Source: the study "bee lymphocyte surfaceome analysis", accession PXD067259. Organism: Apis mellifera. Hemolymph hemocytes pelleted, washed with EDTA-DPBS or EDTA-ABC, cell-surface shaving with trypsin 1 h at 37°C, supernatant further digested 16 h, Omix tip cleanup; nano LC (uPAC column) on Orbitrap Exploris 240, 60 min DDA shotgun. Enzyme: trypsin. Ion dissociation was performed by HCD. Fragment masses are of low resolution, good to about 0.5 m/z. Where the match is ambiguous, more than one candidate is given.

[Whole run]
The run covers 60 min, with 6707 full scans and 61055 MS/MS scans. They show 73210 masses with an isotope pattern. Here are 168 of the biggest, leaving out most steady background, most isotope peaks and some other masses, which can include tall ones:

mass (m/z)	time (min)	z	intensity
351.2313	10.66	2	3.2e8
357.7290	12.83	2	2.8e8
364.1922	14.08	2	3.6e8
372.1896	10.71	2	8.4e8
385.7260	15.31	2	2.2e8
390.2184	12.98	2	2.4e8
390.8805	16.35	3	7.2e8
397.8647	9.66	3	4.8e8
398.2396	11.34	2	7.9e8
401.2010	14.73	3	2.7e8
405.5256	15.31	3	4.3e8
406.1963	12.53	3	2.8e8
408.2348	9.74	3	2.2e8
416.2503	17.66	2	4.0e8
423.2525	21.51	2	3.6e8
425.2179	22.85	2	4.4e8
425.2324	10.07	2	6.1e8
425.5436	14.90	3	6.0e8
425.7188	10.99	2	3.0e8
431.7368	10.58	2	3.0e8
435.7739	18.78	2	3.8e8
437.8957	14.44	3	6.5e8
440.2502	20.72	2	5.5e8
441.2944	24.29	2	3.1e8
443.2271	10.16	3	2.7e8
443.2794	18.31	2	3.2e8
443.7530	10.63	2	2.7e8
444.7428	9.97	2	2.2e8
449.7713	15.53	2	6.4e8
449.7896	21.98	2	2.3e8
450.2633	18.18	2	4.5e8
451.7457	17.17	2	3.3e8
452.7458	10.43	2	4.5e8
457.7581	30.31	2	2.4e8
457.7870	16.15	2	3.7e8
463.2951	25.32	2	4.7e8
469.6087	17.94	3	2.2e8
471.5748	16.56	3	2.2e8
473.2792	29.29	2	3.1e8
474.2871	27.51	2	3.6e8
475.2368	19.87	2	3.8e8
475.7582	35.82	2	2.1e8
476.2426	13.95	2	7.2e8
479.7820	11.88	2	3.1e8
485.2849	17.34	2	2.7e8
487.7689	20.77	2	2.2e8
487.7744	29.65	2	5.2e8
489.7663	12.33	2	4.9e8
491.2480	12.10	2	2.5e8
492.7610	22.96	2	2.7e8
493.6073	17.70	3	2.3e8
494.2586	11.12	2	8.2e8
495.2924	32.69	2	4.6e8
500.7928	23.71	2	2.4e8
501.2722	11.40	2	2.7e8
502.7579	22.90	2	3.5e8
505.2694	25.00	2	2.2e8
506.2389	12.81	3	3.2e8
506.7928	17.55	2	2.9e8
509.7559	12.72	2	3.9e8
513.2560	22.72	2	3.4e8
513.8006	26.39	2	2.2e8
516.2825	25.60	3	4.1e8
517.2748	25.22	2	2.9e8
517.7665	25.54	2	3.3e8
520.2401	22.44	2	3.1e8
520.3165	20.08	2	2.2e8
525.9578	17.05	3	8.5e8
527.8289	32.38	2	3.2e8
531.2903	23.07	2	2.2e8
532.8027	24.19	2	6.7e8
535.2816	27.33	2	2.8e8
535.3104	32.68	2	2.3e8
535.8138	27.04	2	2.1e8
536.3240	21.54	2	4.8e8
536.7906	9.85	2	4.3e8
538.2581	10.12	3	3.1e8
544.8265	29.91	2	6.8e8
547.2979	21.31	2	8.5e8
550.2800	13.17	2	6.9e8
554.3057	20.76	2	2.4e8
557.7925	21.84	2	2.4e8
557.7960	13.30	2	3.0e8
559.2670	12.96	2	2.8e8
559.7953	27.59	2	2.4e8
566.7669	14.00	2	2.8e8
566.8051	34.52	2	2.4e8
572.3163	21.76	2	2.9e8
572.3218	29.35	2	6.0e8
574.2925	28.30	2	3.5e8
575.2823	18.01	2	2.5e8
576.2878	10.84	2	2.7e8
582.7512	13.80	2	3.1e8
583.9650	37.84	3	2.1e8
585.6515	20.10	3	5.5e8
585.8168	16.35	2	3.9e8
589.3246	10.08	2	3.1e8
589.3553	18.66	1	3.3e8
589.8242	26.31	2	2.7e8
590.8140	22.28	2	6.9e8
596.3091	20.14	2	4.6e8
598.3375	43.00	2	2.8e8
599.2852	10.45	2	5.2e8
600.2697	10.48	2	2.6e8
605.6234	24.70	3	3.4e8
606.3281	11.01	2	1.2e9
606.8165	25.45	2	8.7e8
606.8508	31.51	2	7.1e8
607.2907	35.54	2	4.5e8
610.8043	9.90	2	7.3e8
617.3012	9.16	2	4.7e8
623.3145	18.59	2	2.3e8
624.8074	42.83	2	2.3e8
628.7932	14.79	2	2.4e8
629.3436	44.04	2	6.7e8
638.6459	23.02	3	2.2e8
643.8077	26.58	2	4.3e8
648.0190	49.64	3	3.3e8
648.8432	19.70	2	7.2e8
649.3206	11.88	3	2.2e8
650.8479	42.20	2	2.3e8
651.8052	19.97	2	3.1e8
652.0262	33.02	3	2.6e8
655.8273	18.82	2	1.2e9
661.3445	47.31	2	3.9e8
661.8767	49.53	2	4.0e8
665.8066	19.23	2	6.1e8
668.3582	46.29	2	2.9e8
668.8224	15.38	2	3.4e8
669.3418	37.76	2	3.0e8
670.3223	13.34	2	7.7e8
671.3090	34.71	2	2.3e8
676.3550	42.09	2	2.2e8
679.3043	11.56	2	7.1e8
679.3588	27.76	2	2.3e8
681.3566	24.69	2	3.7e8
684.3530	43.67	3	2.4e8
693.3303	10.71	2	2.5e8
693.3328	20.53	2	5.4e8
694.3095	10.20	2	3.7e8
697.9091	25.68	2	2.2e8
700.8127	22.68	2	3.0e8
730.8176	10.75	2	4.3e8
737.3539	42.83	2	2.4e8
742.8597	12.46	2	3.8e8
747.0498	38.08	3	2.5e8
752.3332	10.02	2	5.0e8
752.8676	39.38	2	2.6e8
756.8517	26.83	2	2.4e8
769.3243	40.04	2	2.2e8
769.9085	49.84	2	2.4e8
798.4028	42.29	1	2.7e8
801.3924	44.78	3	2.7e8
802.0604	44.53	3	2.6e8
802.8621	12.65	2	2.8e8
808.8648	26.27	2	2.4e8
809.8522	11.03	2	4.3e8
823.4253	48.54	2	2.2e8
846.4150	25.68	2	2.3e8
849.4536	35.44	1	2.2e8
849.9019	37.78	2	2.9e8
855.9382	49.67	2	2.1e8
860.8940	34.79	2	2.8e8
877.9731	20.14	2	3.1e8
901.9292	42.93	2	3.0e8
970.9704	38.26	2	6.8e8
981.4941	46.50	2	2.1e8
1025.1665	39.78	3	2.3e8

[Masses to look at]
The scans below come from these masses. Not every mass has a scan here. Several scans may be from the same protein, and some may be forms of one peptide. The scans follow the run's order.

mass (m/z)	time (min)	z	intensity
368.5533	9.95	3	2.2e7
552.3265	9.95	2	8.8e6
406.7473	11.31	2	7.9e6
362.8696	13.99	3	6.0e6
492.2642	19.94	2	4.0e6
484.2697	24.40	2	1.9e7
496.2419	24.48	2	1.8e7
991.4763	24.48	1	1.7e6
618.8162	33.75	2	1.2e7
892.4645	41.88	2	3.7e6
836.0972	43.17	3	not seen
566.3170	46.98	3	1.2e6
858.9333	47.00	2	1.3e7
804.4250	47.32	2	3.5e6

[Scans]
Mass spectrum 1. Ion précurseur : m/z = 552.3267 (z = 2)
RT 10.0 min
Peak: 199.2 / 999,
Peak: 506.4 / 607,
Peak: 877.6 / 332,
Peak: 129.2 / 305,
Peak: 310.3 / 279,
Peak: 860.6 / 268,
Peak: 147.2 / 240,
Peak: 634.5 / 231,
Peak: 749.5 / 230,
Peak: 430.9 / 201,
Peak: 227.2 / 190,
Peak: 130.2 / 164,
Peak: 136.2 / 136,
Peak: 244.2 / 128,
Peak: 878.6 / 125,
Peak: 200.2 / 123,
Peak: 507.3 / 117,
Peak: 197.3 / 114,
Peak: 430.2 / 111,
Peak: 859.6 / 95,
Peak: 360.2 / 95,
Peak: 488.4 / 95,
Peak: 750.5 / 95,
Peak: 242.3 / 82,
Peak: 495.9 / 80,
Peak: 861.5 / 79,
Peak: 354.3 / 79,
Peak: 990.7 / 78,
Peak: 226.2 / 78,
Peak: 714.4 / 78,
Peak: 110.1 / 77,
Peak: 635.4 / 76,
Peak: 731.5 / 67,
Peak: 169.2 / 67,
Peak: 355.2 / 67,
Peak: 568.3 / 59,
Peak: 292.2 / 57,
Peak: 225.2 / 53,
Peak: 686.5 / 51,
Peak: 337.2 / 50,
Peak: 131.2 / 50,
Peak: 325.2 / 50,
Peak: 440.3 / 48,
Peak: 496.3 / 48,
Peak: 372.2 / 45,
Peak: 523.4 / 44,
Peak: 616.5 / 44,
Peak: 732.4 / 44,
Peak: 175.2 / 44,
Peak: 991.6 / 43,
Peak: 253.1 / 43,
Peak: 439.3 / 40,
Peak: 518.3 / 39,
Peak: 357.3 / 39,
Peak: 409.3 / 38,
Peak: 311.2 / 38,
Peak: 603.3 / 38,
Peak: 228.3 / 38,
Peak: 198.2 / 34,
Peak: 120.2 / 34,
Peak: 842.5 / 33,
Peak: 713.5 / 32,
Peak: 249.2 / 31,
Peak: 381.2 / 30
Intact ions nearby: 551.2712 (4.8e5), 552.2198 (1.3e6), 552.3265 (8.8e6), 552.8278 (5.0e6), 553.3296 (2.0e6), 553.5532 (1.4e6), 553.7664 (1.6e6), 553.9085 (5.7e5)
Interpretation: IIQDKPVYK
Confidence: 99%
Fragment assignments: 199.2 -> a2, 506.4 -> y4, 877.6 -> y7, 129.2 -> y1-18, 310.3 -> y2, 860.6 -> y7-17, 147.2 -> y1, 634.5 -> y5, 749.5 -> y6, 227.2 -> b2, 136.2 -> immonium Y, 878.6 -> y7 13C, 507.3 -> y4 13C, 859.6 -> y7-18, 750.5 -> y6 13C, 495.9 -> y8(2+), 861.5 -> y7-17 13C, 990.7 -> y8, 635.4 -> y5 13C, 731.5 -> y6-18, 292.2 -> y2-18, 337.2 -> b3-18, 616.5 -> y5-18, 991.6 -> y8 13C, 439.3 -> y7(2+), 409.3 -> y3

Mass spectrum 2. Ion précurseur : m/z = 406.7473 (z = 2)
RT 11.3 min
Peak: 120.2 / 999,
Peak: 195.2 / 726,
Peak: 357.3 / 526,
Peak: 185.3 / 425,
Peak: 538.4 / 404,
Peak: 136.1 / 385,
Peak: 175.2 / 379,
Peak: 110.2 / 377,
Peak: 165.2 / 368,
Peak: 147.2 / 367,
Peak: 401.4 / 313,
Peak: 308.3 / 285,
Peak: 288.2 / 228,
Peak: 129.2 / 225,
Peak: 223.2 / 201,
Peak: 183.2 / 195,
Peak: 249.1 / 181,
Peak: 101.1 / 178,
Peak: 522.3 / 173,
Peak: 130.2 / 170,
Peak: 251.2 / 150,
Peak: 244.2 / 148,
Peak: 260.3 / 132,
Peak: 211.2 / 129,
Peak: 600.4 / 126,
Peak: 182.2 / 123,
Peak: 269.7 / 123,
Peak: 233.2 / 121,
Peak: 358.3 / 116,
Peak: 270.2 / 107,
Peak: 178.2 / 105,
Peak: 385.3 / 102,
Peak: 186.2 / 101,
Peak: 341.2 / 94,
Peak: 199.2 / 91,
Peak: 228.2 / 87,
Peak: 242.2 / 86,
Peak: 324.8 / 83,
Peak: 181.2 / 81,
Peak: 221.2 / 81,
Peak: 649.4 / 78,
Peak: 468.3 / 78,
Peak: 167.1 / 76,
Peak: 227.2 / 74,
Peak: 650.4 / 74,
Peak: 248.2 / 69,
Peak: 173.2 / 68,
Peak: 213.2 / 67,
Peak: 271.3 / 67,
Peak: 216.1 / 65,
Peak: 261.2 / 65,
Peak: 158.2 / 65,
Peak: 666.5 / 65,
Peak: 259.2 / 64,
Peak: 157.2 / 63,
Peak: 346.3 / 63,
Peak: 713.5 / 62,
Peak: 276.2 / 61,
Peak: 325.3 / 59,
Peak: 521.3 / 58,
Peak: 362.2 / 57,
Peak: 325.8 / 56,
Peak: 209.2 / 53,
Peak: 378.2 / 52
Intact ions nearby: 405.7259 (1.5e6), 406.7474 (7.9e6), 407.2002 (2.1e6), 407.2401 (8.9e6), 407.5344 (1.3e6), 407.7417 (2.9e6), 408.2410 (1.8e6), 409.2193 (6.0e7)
Interpretation: VINEPLK
Confidence: 60%
Fragment assignments: 195.2 -> b2-18, 357.3 -> y3, 185.3 -> a2, 147.2 -> y1, 129.2 -> y1-18, 260.3 -> y2, 600.4 -> y5, 358.3 -> y3 13C, 242.2 -> y2-18, 649.4 -> b6-17, 468.3 -> y4-18, 213.2 -> b2, 666.5 -> b6, 713.5 -> y6

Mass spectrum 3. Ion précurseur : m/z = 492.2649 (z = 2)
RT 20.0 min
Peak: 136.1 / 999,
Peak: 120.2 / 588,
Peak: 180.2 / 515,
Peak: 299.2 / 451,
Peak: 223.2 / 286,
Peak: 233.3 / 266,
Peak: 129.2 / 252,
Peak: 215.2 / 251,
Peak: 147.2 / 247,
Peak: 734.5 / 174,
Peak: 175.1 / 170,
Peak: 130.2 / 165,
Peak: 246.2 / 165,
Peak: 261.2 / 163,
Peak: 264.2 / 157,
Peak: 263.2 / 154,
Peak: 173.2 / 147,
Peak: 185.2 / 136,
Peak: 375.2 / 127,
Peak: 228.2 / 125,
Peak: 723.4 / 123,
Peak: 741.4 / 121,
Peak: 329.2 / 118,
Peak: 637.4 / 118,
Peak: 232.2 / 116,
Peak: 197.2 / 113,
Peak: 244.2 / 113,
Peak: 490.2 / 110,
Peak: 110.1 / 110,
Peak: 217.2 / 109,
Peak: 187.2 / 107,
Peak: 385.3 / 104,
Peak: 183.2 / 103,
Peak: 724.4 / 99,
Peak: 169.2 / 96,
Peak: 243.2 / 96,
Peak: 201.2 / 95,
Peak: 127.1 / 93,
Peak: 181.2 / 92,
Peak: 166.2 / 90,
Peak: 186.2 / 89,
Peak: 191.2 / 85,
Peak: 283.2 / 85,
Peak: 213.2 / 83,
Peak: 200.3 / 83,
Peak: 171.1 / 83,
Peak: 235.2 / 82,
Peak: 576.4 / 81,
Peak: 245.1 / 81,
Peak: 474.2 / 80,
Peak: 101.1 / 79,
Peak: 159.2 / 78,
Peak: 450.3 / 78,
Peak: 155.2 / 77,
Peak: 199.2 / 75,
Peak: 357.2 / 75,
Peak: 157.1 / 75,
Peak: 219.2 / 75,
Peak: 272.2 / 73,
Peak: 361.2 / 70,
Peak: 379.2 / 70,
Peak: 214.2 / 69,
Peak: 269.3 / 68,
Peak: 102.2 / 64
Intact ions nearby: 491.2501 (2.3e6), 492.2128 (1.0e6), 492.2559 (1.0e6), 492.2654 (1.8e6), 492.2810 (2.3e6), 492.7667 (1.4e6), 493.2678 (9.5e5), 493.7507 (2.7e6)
Interpretation: LM[+15.9949]FSSGVVK
Confidence: 99%
Fragment assignments: 120.2 -> immonium F, 233.3 -> a2, 129.2 -> y1-18, 147.2 -> y1, 246.2 -> y2, 261.2 -> b2, 228.2 -> y2-18, 723.4 -> y7, 243.2 -> b2-18, 576.4 -> y6

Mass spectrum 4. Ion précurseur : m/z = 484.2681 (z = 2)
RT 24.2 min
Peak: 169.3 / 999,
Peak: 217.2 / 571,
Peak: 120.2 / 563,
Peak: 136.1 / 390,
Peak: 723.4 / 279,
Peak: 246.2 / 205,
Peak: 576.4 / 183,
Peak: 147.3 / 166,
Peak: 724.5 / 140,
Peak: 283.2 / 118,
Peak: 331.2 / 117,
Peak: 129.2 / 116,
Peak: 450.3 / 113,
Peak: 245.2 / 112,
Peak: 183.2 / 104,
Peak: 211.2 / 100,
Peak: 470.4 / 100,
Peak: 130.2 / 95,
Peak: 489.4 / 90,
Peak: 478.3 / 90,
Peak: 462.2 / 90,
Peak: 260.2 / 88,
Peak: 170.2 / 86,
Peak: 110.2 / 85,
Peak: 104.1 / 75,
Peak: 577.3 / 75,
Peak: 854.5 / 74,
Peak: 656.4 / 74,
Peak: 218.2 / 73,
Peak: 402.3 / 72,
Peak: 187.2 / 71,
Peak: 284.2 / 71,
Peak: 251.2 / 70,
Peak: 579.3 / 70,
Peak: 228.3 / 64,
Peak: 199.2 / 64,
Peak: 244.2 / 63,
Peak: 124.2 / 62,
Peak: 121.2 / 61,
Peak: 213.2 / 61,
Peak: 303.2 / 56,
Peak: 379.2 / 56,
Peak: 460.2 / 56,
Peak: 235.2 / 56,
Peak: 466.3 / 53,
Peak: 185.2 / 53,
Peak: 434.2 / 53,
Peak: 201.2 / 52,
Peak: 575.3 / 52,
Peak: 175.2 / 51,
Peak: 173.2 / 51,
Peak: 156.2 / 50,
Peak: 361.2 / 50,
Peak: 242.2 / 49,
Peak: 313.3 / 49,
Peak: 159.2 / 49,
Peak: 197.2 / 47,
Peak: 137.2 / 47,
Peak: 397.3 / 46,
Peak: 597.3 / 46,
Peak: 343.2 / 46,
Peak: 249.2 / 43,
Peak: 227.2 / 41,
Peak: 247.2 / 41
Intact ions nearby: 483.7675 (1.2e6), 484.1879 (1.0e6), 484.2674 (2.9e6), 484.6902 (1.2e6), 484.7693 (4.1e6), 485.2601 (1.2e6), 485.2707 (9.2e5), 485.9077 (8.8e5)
Against scan 3, this peptide measures about 15.99 Da lighter. The peaks in common include scan 3's y1, y2, y6 and y7. Shifted by that mass: that scan's b2 to 245.2.
Interpretation: LMFSSGVVK
Confidence: 99%
Fragment assignments: 217.2 -> a2, 120.2 -> immonium F, 723.4 -> y7, 246.2 -> y2, 576.4 -> y6, 147.3 -> y1, 724.5 -> y7 13C, 129.2 -> y1-18, 245.2 -> b2, 489.4 -> y5, 104.1 -> immonium M, 577.3 -> y6 13C, 854.5 -> y8, 402.3 -> y4, 228.3 -> y2-18, 227.2 -> b2-18

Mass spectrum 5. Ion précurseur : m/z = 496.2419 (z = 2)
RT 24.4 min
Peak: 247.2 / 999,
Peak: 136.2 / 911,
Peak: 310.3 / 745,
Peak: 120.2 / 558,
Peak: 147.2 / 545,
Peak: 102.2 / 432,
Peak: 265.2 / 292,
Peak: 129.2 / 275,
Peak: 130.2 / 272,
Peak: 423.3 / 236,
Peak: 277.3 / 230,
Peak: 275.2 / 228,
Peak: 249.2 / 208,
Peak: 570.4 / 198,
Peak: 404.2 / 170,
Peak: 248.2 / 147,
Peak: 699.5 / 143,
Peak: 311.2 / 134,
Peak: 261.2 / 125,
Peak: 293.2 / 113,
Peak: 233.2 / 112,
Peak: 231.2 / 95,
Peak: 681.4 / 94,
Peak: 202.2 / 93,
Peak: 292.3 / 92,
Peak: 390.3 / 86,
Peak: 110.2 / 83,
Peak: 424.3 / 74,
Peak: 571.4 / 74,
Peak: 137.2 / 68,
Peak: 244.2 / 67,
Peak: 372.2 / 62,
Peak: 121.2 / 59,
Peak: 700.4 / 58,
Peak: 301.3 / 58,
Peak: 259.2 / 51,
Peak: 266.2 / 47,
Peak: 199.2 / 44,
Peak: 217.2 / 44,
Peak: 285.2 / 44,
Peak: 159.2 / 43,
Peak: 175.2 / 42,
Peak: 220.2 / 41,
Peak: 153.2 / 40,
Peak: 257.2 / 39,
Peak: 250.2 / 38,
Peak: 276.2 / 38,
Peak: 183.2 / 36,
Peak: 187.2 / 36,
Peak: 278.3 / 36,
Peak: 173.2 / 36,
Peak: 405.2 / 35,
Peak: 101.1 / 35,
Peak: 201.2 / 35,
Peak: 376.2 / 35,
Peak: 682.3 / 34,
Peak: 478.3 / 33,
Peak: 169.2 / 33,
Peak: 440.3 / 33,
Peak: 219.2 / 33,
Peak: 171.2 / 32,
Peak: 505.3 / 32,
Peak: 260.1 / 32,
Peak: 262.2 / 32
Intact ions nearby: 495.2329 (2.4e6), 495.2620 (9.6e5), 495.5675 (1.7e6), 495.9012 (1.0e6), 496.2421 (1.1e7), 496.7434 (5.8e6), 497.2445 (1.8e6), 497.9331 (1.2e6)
Interpretation: EYEFLYK
Confidence: 98%
Fragment assignments: 136.2 -> immonium Y, 310.3 -> y2, 120.2 -> immonium F, 147.2 -> y1, 102.2 -> a1, 265.2 -> a2, 129.2 -> y1-18, 423.3 -> y3, 275.2 -> b2-18, 570.4 -> y4, 404.2 -> b3-18, 699.5 -> y5, 293.2 -> b2, 681.4 -> y5-18, 292.3 -> y2-18, 424.3 -> y3 13C, 571.4 -> y4 13C, 700.4 -> y5 13C, 405.2 -> b3-18 13C

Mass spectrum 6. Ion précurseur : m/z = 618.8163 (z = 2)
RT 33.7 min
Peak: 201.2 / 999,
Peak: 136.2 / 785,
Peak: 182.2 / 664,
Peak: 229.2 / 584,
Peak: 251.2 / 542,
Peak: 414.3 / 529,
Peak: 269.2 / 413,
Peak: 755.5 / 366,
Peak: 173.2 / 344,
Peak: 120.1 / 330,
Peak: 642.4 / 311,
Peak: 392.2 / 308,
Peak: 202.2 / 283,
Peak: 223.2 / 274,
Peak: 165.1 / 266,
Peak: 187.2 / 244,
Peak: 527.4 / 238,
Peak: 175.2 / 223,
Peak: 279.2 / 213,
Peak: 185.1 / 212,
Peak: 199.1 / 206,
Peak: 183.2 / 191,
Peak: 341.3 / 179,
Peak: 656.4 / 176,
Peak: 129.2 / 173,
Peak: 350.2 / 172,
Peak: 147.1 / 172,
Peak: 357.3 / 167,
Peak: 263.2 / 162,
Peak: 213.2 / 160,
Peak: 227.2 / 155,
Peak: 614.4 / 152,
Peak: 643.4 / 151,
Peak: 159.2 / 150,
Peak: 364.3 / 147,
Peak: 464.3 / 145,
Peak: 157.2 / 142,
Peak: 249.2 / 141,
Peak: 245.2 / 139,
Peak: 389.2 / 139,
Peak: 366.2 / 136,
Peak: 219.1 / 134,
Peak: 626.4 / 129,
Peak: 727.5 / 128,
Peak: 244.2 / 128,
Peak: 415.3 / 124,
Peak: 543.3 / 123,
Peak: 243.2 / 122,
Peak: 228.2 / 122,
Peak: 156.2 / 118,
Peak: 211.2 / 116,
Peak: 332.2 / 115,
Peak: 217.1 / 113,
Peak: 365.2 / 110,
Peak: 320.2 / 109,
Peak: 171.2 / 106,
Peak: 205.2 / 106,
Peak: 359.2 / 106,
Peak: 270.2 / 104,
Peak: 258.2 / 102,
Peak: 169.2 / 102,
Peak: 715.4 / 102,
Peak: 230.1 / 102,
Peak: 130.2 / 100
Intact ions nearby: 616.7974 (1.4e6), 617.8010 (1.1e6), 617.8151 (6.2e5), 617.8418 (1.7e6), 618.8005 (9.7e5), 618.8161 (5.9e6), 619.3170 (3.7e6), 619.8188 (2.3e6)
Interpretation: VEYLHLVNSY
Confidence: 99%
Fragment assignments: 201.2 -> a2, 136.2 -> immonium Y, 182.2 -> y1, 229.2 -> b2, 269.2 -> y2, 755.5 -> b6, 642.4 -> b5, 392.2 -> b3, 643.4 -> b5 13C, 364.3 -> a3, 366.2 -> y3-17, 211.2 -> b2-18, 715.4 -> y6-17

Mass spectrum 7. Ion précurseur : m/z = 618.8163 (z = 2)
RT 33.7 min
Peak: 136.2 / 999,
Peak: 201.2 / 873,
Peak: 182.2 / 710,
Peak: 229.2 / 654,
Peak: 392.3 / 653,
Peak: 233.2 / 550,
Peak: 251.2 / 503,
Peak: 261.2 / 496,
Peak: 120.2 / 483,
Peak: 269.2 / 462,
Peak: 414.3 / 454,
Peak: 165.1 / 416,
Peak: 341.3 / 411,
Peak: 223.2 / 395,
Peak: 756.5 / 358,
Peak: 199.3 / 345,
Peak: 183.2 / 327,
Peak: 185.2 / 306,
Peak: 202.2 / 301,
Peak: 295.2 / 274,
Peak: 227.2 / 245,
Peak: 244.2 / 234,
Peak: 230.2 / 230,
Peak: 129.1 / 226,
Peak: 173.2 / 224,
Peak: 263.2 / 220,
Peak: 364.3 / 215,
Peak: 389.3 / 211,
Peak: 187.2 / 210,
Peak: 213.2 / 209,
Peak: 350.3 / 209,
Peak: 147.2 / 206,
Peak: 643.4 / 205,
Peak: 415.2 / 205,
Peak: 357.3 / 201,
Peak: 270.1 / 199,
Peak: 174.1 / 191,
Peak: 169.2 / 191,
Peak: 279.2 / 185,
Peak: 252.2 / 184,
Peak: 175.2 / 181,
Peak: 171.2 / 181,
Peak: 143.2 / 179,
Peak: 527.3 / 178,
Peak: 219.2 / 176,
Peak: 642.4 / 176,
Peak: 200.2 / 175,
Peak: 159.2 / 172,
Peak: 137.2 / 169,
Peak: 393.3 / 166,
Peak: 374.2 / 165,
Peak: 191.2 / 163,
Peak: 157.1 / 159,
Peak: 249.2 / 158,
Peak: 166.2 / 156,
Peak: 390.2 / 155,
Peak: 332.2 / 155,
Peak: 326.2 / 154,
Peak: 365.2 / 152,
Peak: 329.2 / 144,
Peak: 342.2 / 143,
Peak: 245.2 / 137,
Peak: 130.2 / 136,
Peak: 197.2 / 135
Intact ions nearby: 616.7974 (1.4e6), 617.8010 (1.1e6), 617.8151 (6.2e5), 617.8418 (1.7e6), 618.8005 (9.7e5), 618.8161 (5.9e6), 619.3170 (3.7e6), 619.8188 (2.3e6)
The same precursor as scan 6 and at about the same time. Shared peaks include that scan's b2, b3, b5, y1 and y2.
Interpretation: VEYLHLVNSY
Confidence: 99%
Fragment assignments: 136.2 -> immonium Y, 201.2 -> a2, 182.2 -> y1, 229.2 -> b2, 392.3 -> b3, 269.2 -> y2, 364.3 -> a3, 642.4 -> b5, 393.3 -> b3 13C, 374.2 -> b3-18

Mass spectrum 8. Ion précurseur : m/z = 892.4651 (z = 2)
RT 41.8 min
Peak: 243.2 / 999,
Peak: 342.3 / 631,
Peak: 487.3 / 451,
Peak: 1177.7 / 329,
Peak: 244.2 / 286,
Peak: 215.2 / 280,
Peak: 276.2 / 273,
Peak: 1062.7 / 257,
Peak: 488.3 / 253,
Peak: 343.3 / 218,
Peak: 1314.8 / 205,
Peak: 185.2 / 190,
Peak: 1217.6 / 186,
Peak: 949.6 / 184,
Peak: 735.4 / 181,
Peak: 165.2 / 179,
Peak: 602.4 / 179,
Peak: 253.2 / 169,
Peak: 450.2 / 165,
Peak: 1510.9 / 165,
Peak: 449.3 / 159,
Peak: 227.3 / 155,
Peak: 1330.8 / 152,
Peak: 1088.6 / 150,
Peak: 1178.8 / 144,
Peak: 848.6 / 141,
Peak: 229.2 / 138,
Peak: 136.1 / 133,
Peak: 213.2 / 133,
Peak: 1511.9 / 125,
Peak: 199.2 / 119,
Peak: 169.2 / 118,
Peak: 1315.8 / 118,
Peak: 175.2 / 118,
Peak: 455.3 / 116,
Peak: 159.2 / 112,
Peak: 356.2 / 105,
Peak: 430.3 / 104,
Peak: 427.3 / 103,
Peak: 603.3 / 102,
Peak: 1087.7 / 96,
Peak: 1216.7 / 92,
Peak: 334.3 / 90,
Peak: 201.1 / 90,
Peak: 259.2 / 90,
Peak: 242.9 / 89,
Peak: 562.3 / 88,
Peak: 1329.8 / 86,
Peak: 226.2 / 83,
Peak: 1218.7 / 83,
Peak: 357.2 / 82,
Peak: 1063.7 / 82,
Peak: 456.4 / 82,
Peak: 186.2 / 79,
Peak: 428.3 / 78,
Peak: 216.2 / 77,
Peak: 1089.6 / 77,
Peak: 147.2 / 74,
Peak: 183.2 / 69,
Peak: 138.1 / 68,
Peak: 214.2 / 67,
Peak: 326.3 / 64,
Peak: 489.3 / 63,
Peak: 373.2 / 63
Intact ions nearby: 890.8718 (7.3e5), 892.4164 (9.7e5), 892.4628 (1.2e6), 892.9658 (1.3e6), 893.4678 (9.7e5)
Interpretation: LEVIIEGSNNIDGPWK
Confidence: 98%
Fragment assignments: 243.2 -> b2, 342.3 -> b3, 487.3 -> y4, 215.2 -> a2, 602.4 -> y5, 455.3 -> b4, 159.2 -> immonium W, 430.3 -> y3, 427.3 -> a4, 1087.7 -> y10, 1216.7 -> y11, 1329.8 -> y12, 147.2 -> y1

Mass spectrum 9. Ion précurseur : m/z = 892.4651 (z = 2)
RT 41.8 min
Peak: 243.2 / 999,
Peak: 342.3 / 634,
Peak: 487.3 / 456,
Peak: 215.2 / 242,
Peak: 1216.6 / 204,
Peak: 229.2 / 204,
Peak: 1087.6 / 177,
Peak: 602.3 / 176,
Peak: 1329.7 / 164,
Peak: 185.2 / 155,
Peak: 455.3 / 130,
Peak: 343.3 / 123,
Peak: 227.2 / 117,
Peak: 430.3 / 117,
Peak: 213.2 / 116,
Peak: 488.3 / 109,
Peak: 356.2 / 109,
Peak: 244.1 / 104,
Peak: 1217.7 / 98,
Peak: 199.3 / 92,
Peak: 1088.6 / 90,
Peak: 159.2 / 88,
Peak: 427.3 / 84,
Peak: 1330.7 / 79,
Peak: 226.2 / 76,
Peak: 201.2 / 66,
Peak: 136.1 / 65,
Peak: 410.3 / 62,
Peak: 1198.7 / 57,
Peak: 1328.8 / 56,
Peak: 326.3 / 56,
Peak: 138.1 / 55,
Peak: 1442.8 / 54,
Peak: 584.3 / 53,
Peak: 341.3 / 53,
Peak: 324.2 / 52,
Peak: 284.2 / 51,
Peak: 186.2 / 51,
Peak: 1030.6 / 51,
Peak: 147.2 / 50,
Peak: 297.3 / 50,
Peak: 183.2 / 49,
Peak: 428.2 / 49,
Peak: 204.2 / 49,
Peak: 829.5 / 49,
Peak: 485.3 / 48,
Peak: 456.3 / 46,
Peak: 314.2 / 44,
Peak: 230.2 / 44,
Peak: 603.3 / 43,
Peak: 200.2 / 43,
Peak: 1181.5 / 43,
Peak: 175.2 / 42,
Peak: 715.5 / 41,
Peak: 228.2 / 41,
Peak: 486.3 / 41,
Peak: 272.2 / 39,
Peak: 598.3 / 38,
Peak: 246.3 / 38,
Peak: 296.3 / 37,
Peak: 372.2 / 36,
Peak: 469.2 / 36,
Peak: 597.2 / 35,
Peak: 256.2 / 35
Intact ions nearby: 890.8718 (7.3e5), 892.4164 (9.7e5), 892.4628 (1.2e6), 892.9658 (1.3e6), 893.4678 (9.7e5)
The same precursor as scan 8 and at about the same time. The peaks in common include scan 8's b4, y1, y3, y4, y5, y10, y11 and y12.
Interpretation: LEVIIEGSNNIDGPWK
Confidence: 99%
Fragment assignments: 243.2 -> b2, 342.3 -> b3, 487.3 -> y4, 215.2 -> a2, 1216.6 -> y11, 1087.6 -> y10, 602.3 -> y5, 1329.7 -> y12, 455.3 -> b4, 430.3 -> y3, 488.3 -> y4 13C, 1217.7 -> y11 13C, 1088.6 -> y10 13C, 159.2 -> immonium W, 427.3 -> a4, 1330.7 -> y12 13C, 226.2 -> b2-17, 1198.7 -> y11-18, 1442.8 -> y13, 584.3 -> y5-18, 324.2 -> b3-18, 1030.6 -> y9, 147.2 -> y1, 829.5 -> y7, 456.3 -> b4 13C, 314.2 -> a3, 603.3 -> y5 13C, 715.5 -> y6

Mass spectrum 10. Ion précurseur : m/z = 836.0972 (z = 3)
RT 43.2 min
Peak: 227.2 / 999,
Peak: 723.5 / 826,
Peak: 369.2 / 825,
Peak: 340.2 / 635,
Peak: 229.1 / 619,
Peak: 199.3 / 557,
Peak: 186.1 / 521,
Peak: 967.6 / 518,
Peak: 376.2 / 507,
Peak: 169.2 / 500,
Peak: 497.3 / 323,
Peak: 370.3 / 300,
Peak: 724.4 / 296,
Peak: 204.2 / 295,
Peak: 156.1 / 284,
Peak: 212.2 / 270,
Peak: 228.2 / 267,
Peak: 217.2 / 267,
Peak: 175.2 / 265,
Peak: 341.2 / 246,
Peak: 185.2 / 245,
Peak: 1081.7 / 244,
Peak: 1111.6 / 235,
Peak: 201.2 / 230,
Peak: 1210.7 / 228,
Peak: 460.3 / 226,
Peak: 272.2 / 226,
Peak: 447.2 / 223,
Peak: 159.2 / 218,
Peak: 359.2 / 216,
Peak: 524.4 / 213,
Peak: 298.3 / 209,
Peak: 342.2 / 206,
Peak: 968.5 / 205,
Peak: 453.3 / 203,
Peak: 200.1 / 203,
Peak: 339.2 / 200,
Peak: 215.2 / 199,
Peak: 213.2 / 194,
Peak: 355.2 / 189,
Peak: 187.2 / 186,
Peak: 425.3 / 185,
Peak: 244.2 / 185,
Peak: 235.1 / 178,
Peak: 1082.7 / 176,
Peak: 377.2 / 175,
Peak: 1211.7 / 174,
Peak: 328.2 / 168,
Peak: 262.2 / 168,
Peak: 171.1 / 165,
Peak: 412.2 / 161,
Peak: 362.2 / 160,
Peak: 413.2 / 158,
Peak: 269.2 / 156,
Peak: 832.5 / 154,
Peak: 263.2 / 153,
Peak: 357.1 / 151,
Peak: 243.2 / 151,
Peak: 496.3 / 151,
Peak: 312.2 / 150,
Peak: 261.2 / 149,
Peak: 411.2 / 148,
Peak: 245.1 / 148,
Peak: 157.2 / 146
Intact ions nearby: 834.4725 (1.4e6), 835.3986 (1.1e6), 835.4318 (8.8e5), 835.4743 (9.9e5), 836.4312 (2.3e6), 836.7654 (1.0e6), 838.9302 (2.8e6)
Interpretation: GQPEILALM[+15.9949]NNVENPFPEKPPR
Confidence: 90%
Fragment assignments: 723.5 -> y6, 369.2 -> y3, 186.1 -> b2, 967.6 -> y8, 497.3 -> y4, 370.3 -> y3 13C, 724.4 -> y6 13C, 175.2 -> y1, 185.2 -> y3(2+), 1081.7 -> y9, 1210.7 -> y10, 272.2 -> y2, 968.5 -> y8 13C, 1082.7 -> y9 13C, 1211.7 -> y10 13C, 412.2 -> b4, 362.2 -> y6(2+)

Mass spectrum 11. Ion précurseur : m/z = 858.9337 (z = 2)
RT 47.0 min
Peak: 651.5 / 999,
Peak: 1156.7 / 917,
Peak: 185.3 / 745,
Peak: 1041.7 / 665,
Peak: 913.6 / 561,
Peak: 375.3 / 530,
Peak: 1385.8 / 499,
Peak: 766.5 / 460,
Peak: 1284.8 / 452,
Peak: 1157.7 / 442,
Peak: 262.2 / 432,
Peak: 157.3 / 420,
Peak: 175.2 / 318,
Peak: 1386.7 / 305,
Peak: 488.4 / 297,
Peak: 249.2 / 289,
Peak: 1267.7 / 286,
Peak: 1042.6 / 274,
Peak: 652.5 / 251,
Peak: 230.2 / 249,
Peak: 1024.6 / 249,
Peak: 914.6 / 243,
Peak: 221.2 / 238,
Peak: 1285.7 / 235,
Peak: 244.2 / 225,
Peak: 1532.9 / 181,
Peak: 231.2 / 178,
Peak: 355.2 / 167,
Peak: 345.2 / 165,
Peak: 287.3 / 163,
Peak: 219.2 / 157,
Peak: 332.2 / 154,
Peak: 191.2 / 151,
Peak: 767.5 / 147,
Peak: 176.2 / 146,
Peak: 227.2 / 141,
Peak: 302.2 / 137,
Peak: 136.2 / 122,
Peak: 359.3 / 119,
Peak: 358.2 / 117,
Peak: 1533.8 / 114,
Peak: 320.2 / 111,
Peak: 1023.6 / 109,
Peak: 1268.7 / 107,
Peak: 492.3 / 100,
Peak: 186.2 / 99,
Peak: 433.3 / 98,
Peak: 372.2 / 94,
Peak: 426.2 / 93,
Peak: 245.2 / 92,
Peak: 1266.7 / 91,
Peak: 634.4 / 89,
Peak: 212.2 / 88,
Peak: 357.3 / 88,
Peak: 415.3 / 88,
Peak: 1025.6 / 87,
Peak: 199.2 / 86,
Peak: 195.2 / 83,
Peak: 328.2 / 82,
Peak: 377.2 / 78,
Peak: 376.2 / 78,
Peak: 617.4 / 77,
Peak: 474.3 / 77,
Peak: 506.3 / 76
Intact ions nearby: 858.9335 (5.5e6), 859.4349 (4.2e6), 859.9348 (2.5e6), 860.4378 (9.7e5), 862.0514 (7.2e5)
Interpretation: IAFTQDQFDYILSR
Confidence: 99%
Fragment assignments: 651.5 -> y5, 1156.7 -> y9, 185.3 -> b2, 1041.7 -> y8, 913.6 -> y7, 375.3 -> y3, 1385.8 -> y11, 766.5 -> y6, 1284.8 -> y10, 1157.7 -> y9 13C, 262.2 -> y2, 157.3 -> a2, 175.2 -> y1, 1386.7 -> y11 13C, 488.4 -> y4, 1267.7 -> y10-17, 1042.6 -> y8 13C, 652.5 -> y5 13C, 1024.6 -> y8-17, 914.6 -> y7 13C, 1285.7 -> y10 13C, 244.2 -> y2-18, 1532.9 -> y12, 332.2 -> b3, 767.5 -> y6 13C, 136.2 -> immonium Y, 358.2 -> y3-17, 1533.8 -> y12 13C, 1023.6 -> y8-18, 1268.7 -> y10-17 13C, 433.3 -> b4, 1266.7 -> y10-18, 634.4 -> y5-17, 357.3 -> y3-18, 415.3 -> b4-18, 1025.6 -> y8-17 13C, 376.2 -> y3 13C

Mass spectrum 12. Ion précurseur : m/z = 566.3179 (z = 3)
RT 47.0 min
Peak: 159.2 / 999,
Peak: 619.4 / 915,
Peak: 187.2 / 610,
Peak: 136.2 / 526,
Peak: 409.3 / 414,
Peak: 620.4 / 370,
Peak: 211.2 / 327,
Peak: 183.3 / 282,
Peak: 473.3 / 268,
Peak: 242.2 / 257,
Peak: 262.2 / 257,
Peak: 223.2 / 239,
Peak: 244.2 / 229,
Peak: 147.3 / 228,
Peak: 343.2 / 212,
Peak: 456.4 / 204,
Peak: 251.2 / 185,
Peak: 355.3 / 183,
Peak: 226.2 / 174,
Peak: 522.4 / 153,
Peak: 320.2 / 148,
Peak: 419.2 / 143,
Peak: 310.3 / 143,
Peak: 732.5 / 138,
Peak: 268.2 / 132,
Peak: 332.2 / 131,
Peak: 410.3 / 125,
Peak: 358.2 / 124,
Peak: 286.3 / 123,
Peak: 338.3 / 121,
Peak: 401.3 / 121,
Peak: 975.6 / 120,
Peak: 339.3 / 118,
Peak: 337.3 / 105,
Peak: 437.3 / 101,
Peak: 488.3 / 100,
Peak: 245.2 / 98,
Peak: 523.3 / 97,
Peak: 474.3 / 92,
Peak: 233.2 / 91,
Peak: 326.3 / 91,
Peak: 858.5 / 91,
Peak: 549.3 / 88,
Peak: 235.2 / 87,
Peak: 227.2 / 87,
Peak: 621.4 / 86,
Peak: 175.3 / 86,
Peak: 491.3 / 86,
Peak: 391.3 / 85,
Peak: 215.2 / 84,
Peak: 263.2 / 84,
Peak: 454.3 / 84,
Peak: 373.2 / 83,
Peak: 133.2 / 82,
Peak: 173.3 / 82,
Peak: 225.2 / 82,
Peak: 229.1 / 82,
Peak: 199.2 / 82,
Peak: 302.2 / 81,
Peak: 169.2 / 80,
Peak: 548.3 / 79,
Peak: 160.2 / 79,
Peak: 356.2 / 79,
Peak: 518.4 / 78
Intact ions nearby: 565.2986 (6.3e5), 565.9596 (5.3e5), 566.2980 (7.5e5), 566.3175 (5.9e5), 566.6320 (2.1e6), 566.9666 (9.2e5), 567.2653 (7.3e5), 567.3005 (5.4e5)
Interpretation: IQIPGLYGDNGILPAR
Confidence: 65%
Fragment assignments: 136.2 -> immonium Y, 242.2 -> b2, 343.2 -> y3, 456.4 -> y4, 355.3 -> b3, 338.3 -> b3-17, 337.3 -> b3-18, 175.3 -> y1, 491.3 -> b5-18, 225.2 -> b2-17, 229.1 -> y2-17 or y4(2+)

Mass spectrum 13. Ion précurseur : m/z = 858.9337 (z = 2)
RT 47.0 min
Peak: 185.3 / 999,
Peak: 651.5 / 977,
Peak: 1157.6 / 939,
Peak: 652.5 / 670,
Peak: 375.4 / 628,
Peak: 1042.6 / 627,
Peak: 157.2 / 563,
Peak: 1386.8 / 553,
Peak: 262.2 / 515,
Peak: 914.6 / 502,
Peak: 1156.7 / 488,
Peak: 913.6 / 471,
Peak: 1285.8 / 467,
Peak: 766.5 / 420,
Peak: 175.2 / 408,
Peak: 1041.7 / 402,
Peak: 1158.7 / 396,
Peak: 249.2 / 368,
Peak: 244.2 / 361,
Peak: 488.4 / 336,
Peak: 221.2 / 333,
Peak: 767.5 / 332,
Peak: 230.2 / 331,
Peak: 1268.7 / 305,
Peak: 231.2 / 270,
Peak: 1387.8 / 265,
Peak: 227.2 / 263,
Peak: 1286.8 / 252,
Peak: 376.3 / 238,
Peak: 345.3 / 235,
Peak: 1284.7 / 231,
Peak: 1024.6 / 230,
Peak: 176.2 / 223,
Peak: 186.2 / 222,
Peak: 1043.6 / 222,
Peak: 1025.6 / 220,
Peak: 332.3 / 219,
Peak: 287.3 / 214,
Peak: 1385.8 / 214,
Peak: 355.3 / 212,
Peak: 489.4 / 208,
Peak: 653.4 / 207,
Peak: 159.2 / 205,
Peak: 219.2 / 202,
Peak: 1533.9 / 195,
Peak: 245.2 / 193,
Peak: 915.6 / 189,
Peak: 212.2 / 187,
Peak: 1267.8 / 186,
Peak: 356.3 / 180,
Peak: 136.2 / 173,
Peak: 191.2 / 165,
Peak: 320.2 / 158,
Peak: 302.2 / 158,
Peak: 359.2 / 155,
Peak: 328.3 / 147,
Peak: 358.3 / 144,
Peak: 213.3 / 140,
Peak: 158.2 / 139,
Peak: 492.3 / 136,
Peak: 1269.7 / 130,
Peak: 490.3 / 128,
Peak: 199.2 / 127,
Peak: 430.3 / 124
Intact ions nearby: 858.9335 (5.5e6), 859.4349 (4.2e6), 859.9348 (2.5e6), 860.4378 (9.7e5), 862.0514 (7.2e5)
Same precursor as scan 11 and at about the same time. The peaks in common include that scan's y4, y5, y6, y7, y8, y9, y10 and y11.
Interpretation: IAFTQDQFDYILSR
Confidence: 99%
Fragment assignments: 185.3 -> b2, 651.5 -> y5, 375.4 -> y3, 157.2 -> a2, 262.2 -> y2, 1156.7 -> y9, 913.6 -> y7, 766.5 -> y6, 175.2 -> y1, 1041.7 -> y8, 244.2 -> y2-18, 488.4 -> y4, 1284.7 -> y10, 1024.6 -> y8-17, 332.3 -> b3, 1385.8 -> y11, 1267.8 -> y10-17, 136.2 -> immonium Y, 358.3 -> y3-17

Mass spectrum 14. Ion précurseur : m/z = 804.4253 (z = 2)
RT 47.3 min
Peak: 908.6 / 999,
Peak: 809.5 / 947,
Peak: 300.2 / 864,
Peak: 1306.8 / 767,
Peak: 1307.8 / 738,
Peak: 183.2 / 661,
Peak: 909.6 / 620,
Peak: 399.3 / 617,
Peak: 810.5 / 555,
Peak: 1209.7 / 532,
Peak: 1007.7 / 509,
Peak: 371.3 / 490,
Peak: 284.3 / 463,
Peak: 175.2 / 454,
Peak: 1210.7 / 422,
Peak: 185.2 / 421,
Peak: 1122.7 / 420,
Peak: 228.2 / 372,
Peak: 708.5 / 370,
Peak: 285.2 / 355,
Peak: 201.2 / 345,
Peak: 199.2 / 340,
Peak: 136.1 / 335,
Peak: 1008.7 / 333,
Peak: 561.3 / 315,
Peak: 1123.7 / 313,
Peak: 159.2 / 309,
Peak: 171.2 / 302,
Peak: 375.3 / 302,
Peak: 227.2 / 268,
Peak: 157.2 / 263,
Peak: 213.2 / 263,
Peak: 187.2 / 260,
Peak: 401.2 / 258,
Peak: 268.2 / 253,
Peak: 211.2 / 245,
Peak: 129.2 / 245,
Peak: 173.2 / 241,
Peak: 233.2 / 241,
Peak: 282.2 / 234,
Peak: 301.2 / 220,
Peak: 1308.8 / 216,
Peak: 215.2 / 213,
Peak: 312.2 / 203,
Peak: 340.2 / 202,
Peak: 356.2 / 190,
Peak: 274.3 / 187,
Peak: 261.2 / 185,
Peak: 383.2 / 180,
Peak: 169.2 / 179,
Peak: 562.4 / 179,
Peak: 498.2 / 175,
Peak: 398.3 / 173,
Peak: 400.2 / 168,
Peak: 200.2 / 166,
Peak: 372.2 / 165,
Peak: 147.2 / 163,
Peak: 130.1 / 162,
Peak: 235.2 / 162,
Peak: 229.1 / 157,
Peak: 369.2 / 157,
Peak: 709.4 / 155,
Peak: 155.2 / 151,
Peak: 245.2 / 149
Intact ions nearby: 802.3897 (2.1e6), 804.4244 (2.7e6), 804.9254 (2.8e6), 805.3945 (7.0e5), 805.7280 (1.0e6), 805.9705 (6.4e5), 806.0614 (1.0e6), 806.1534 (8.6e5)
Interpretation: ISTPSDVVTFWTVR
Confidence: 99%
Fragment assignments: 908.6 -> y7, 809.5 -> y6, 1306.8 -> y11, 1307.8 -> y11 13C, 183.2 -> b2-18, 909.6 -> y7 13C, 399.3 -> b4, 810.5 -> y6 13C, 1209.7 -> y10, 1007.7 -> y8, 371.3 -> a4, 284.3 -> b3-18, 175.2 -> y1, 1210.7 -> y10 13C, 1122.7 -> y9, 708.5 -> y5, 201.2 -> b2, 1008.7 -> y8 13C, 561.3 -> y4, 1123.7 -> y9 13C, 159.2 -> immonium W, 375.3 -> y3, 157.2 -> y1-18, 173.2 -> a2, 274.3 -> y2 or a3, 400.2 -> b4 13C, 709.4 -> y5 13C

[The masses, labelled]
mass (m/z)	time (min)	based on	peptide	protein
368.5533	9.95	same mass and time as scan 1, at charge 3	IIQDKPVYK	Lipase maturation factor (A0A7M7G7I7)
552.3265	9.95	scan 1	IIQDKPVYK	Lipase maturation factor (A0A7M7G7I7)
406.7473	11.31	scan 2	VINEPLK (uncertain)	Lipase maturation factor (A0A7M7G7I7), if the peptide is right
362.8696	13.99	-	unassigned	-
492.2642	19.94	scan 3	LM[+15.9949]FSSGVVK	Lipase maturation factor (A0A7M7G7I7)
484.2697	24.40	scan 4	LMFSSGVVK	Lipase maturation factor (A0A7M7G7I7)
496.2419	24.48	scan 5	EYEFLYK	Lipase maturation factor (A0A7M7G7I7)
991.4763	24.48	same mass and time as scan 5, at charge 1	EYEFLYK	Lipase maturation factor (A0A7M7G7I7)
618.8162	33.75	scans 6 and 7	VEYLHLVNSY	Lipase maturation factor (A0A7M7G7I7)
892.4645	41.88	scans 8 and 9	LEVIIEGSNNIDGPWK	Lipase maturation factor (A0A7M7G7I7)
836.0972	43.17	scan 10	GQPEILALM[+15.9949]NNVENPFPEKPPR	Lipase maturation factor (A0A7M7G7I7)
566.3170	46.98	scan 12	IQIPGLYGDNGILPAR (uncertain)	Lipase maturation factor (A0A7M7G7I7), if the peptide is right
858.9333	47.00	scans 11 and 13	IAFTQDQFDYILSR	Lipase maturation factor (A0A7M7G7I7)
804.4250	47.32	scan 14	ISTPSDVVTFWTVR	Lipase maturation factor (A0A7M7G7I7)

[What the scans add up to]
- Scans 1, 3, 4, 5, 6, 7, 8, 9, 10, 11, 13 and 14: 8 peptides of Lipase maturation factor (724741, A0A7M7G7I7). These scans cover residues 152-165, 171-179, 334-347, 428-437, 450-472, 518-539 and 591-599 of its 648 residues. Scans 2 and 12 may belong here too.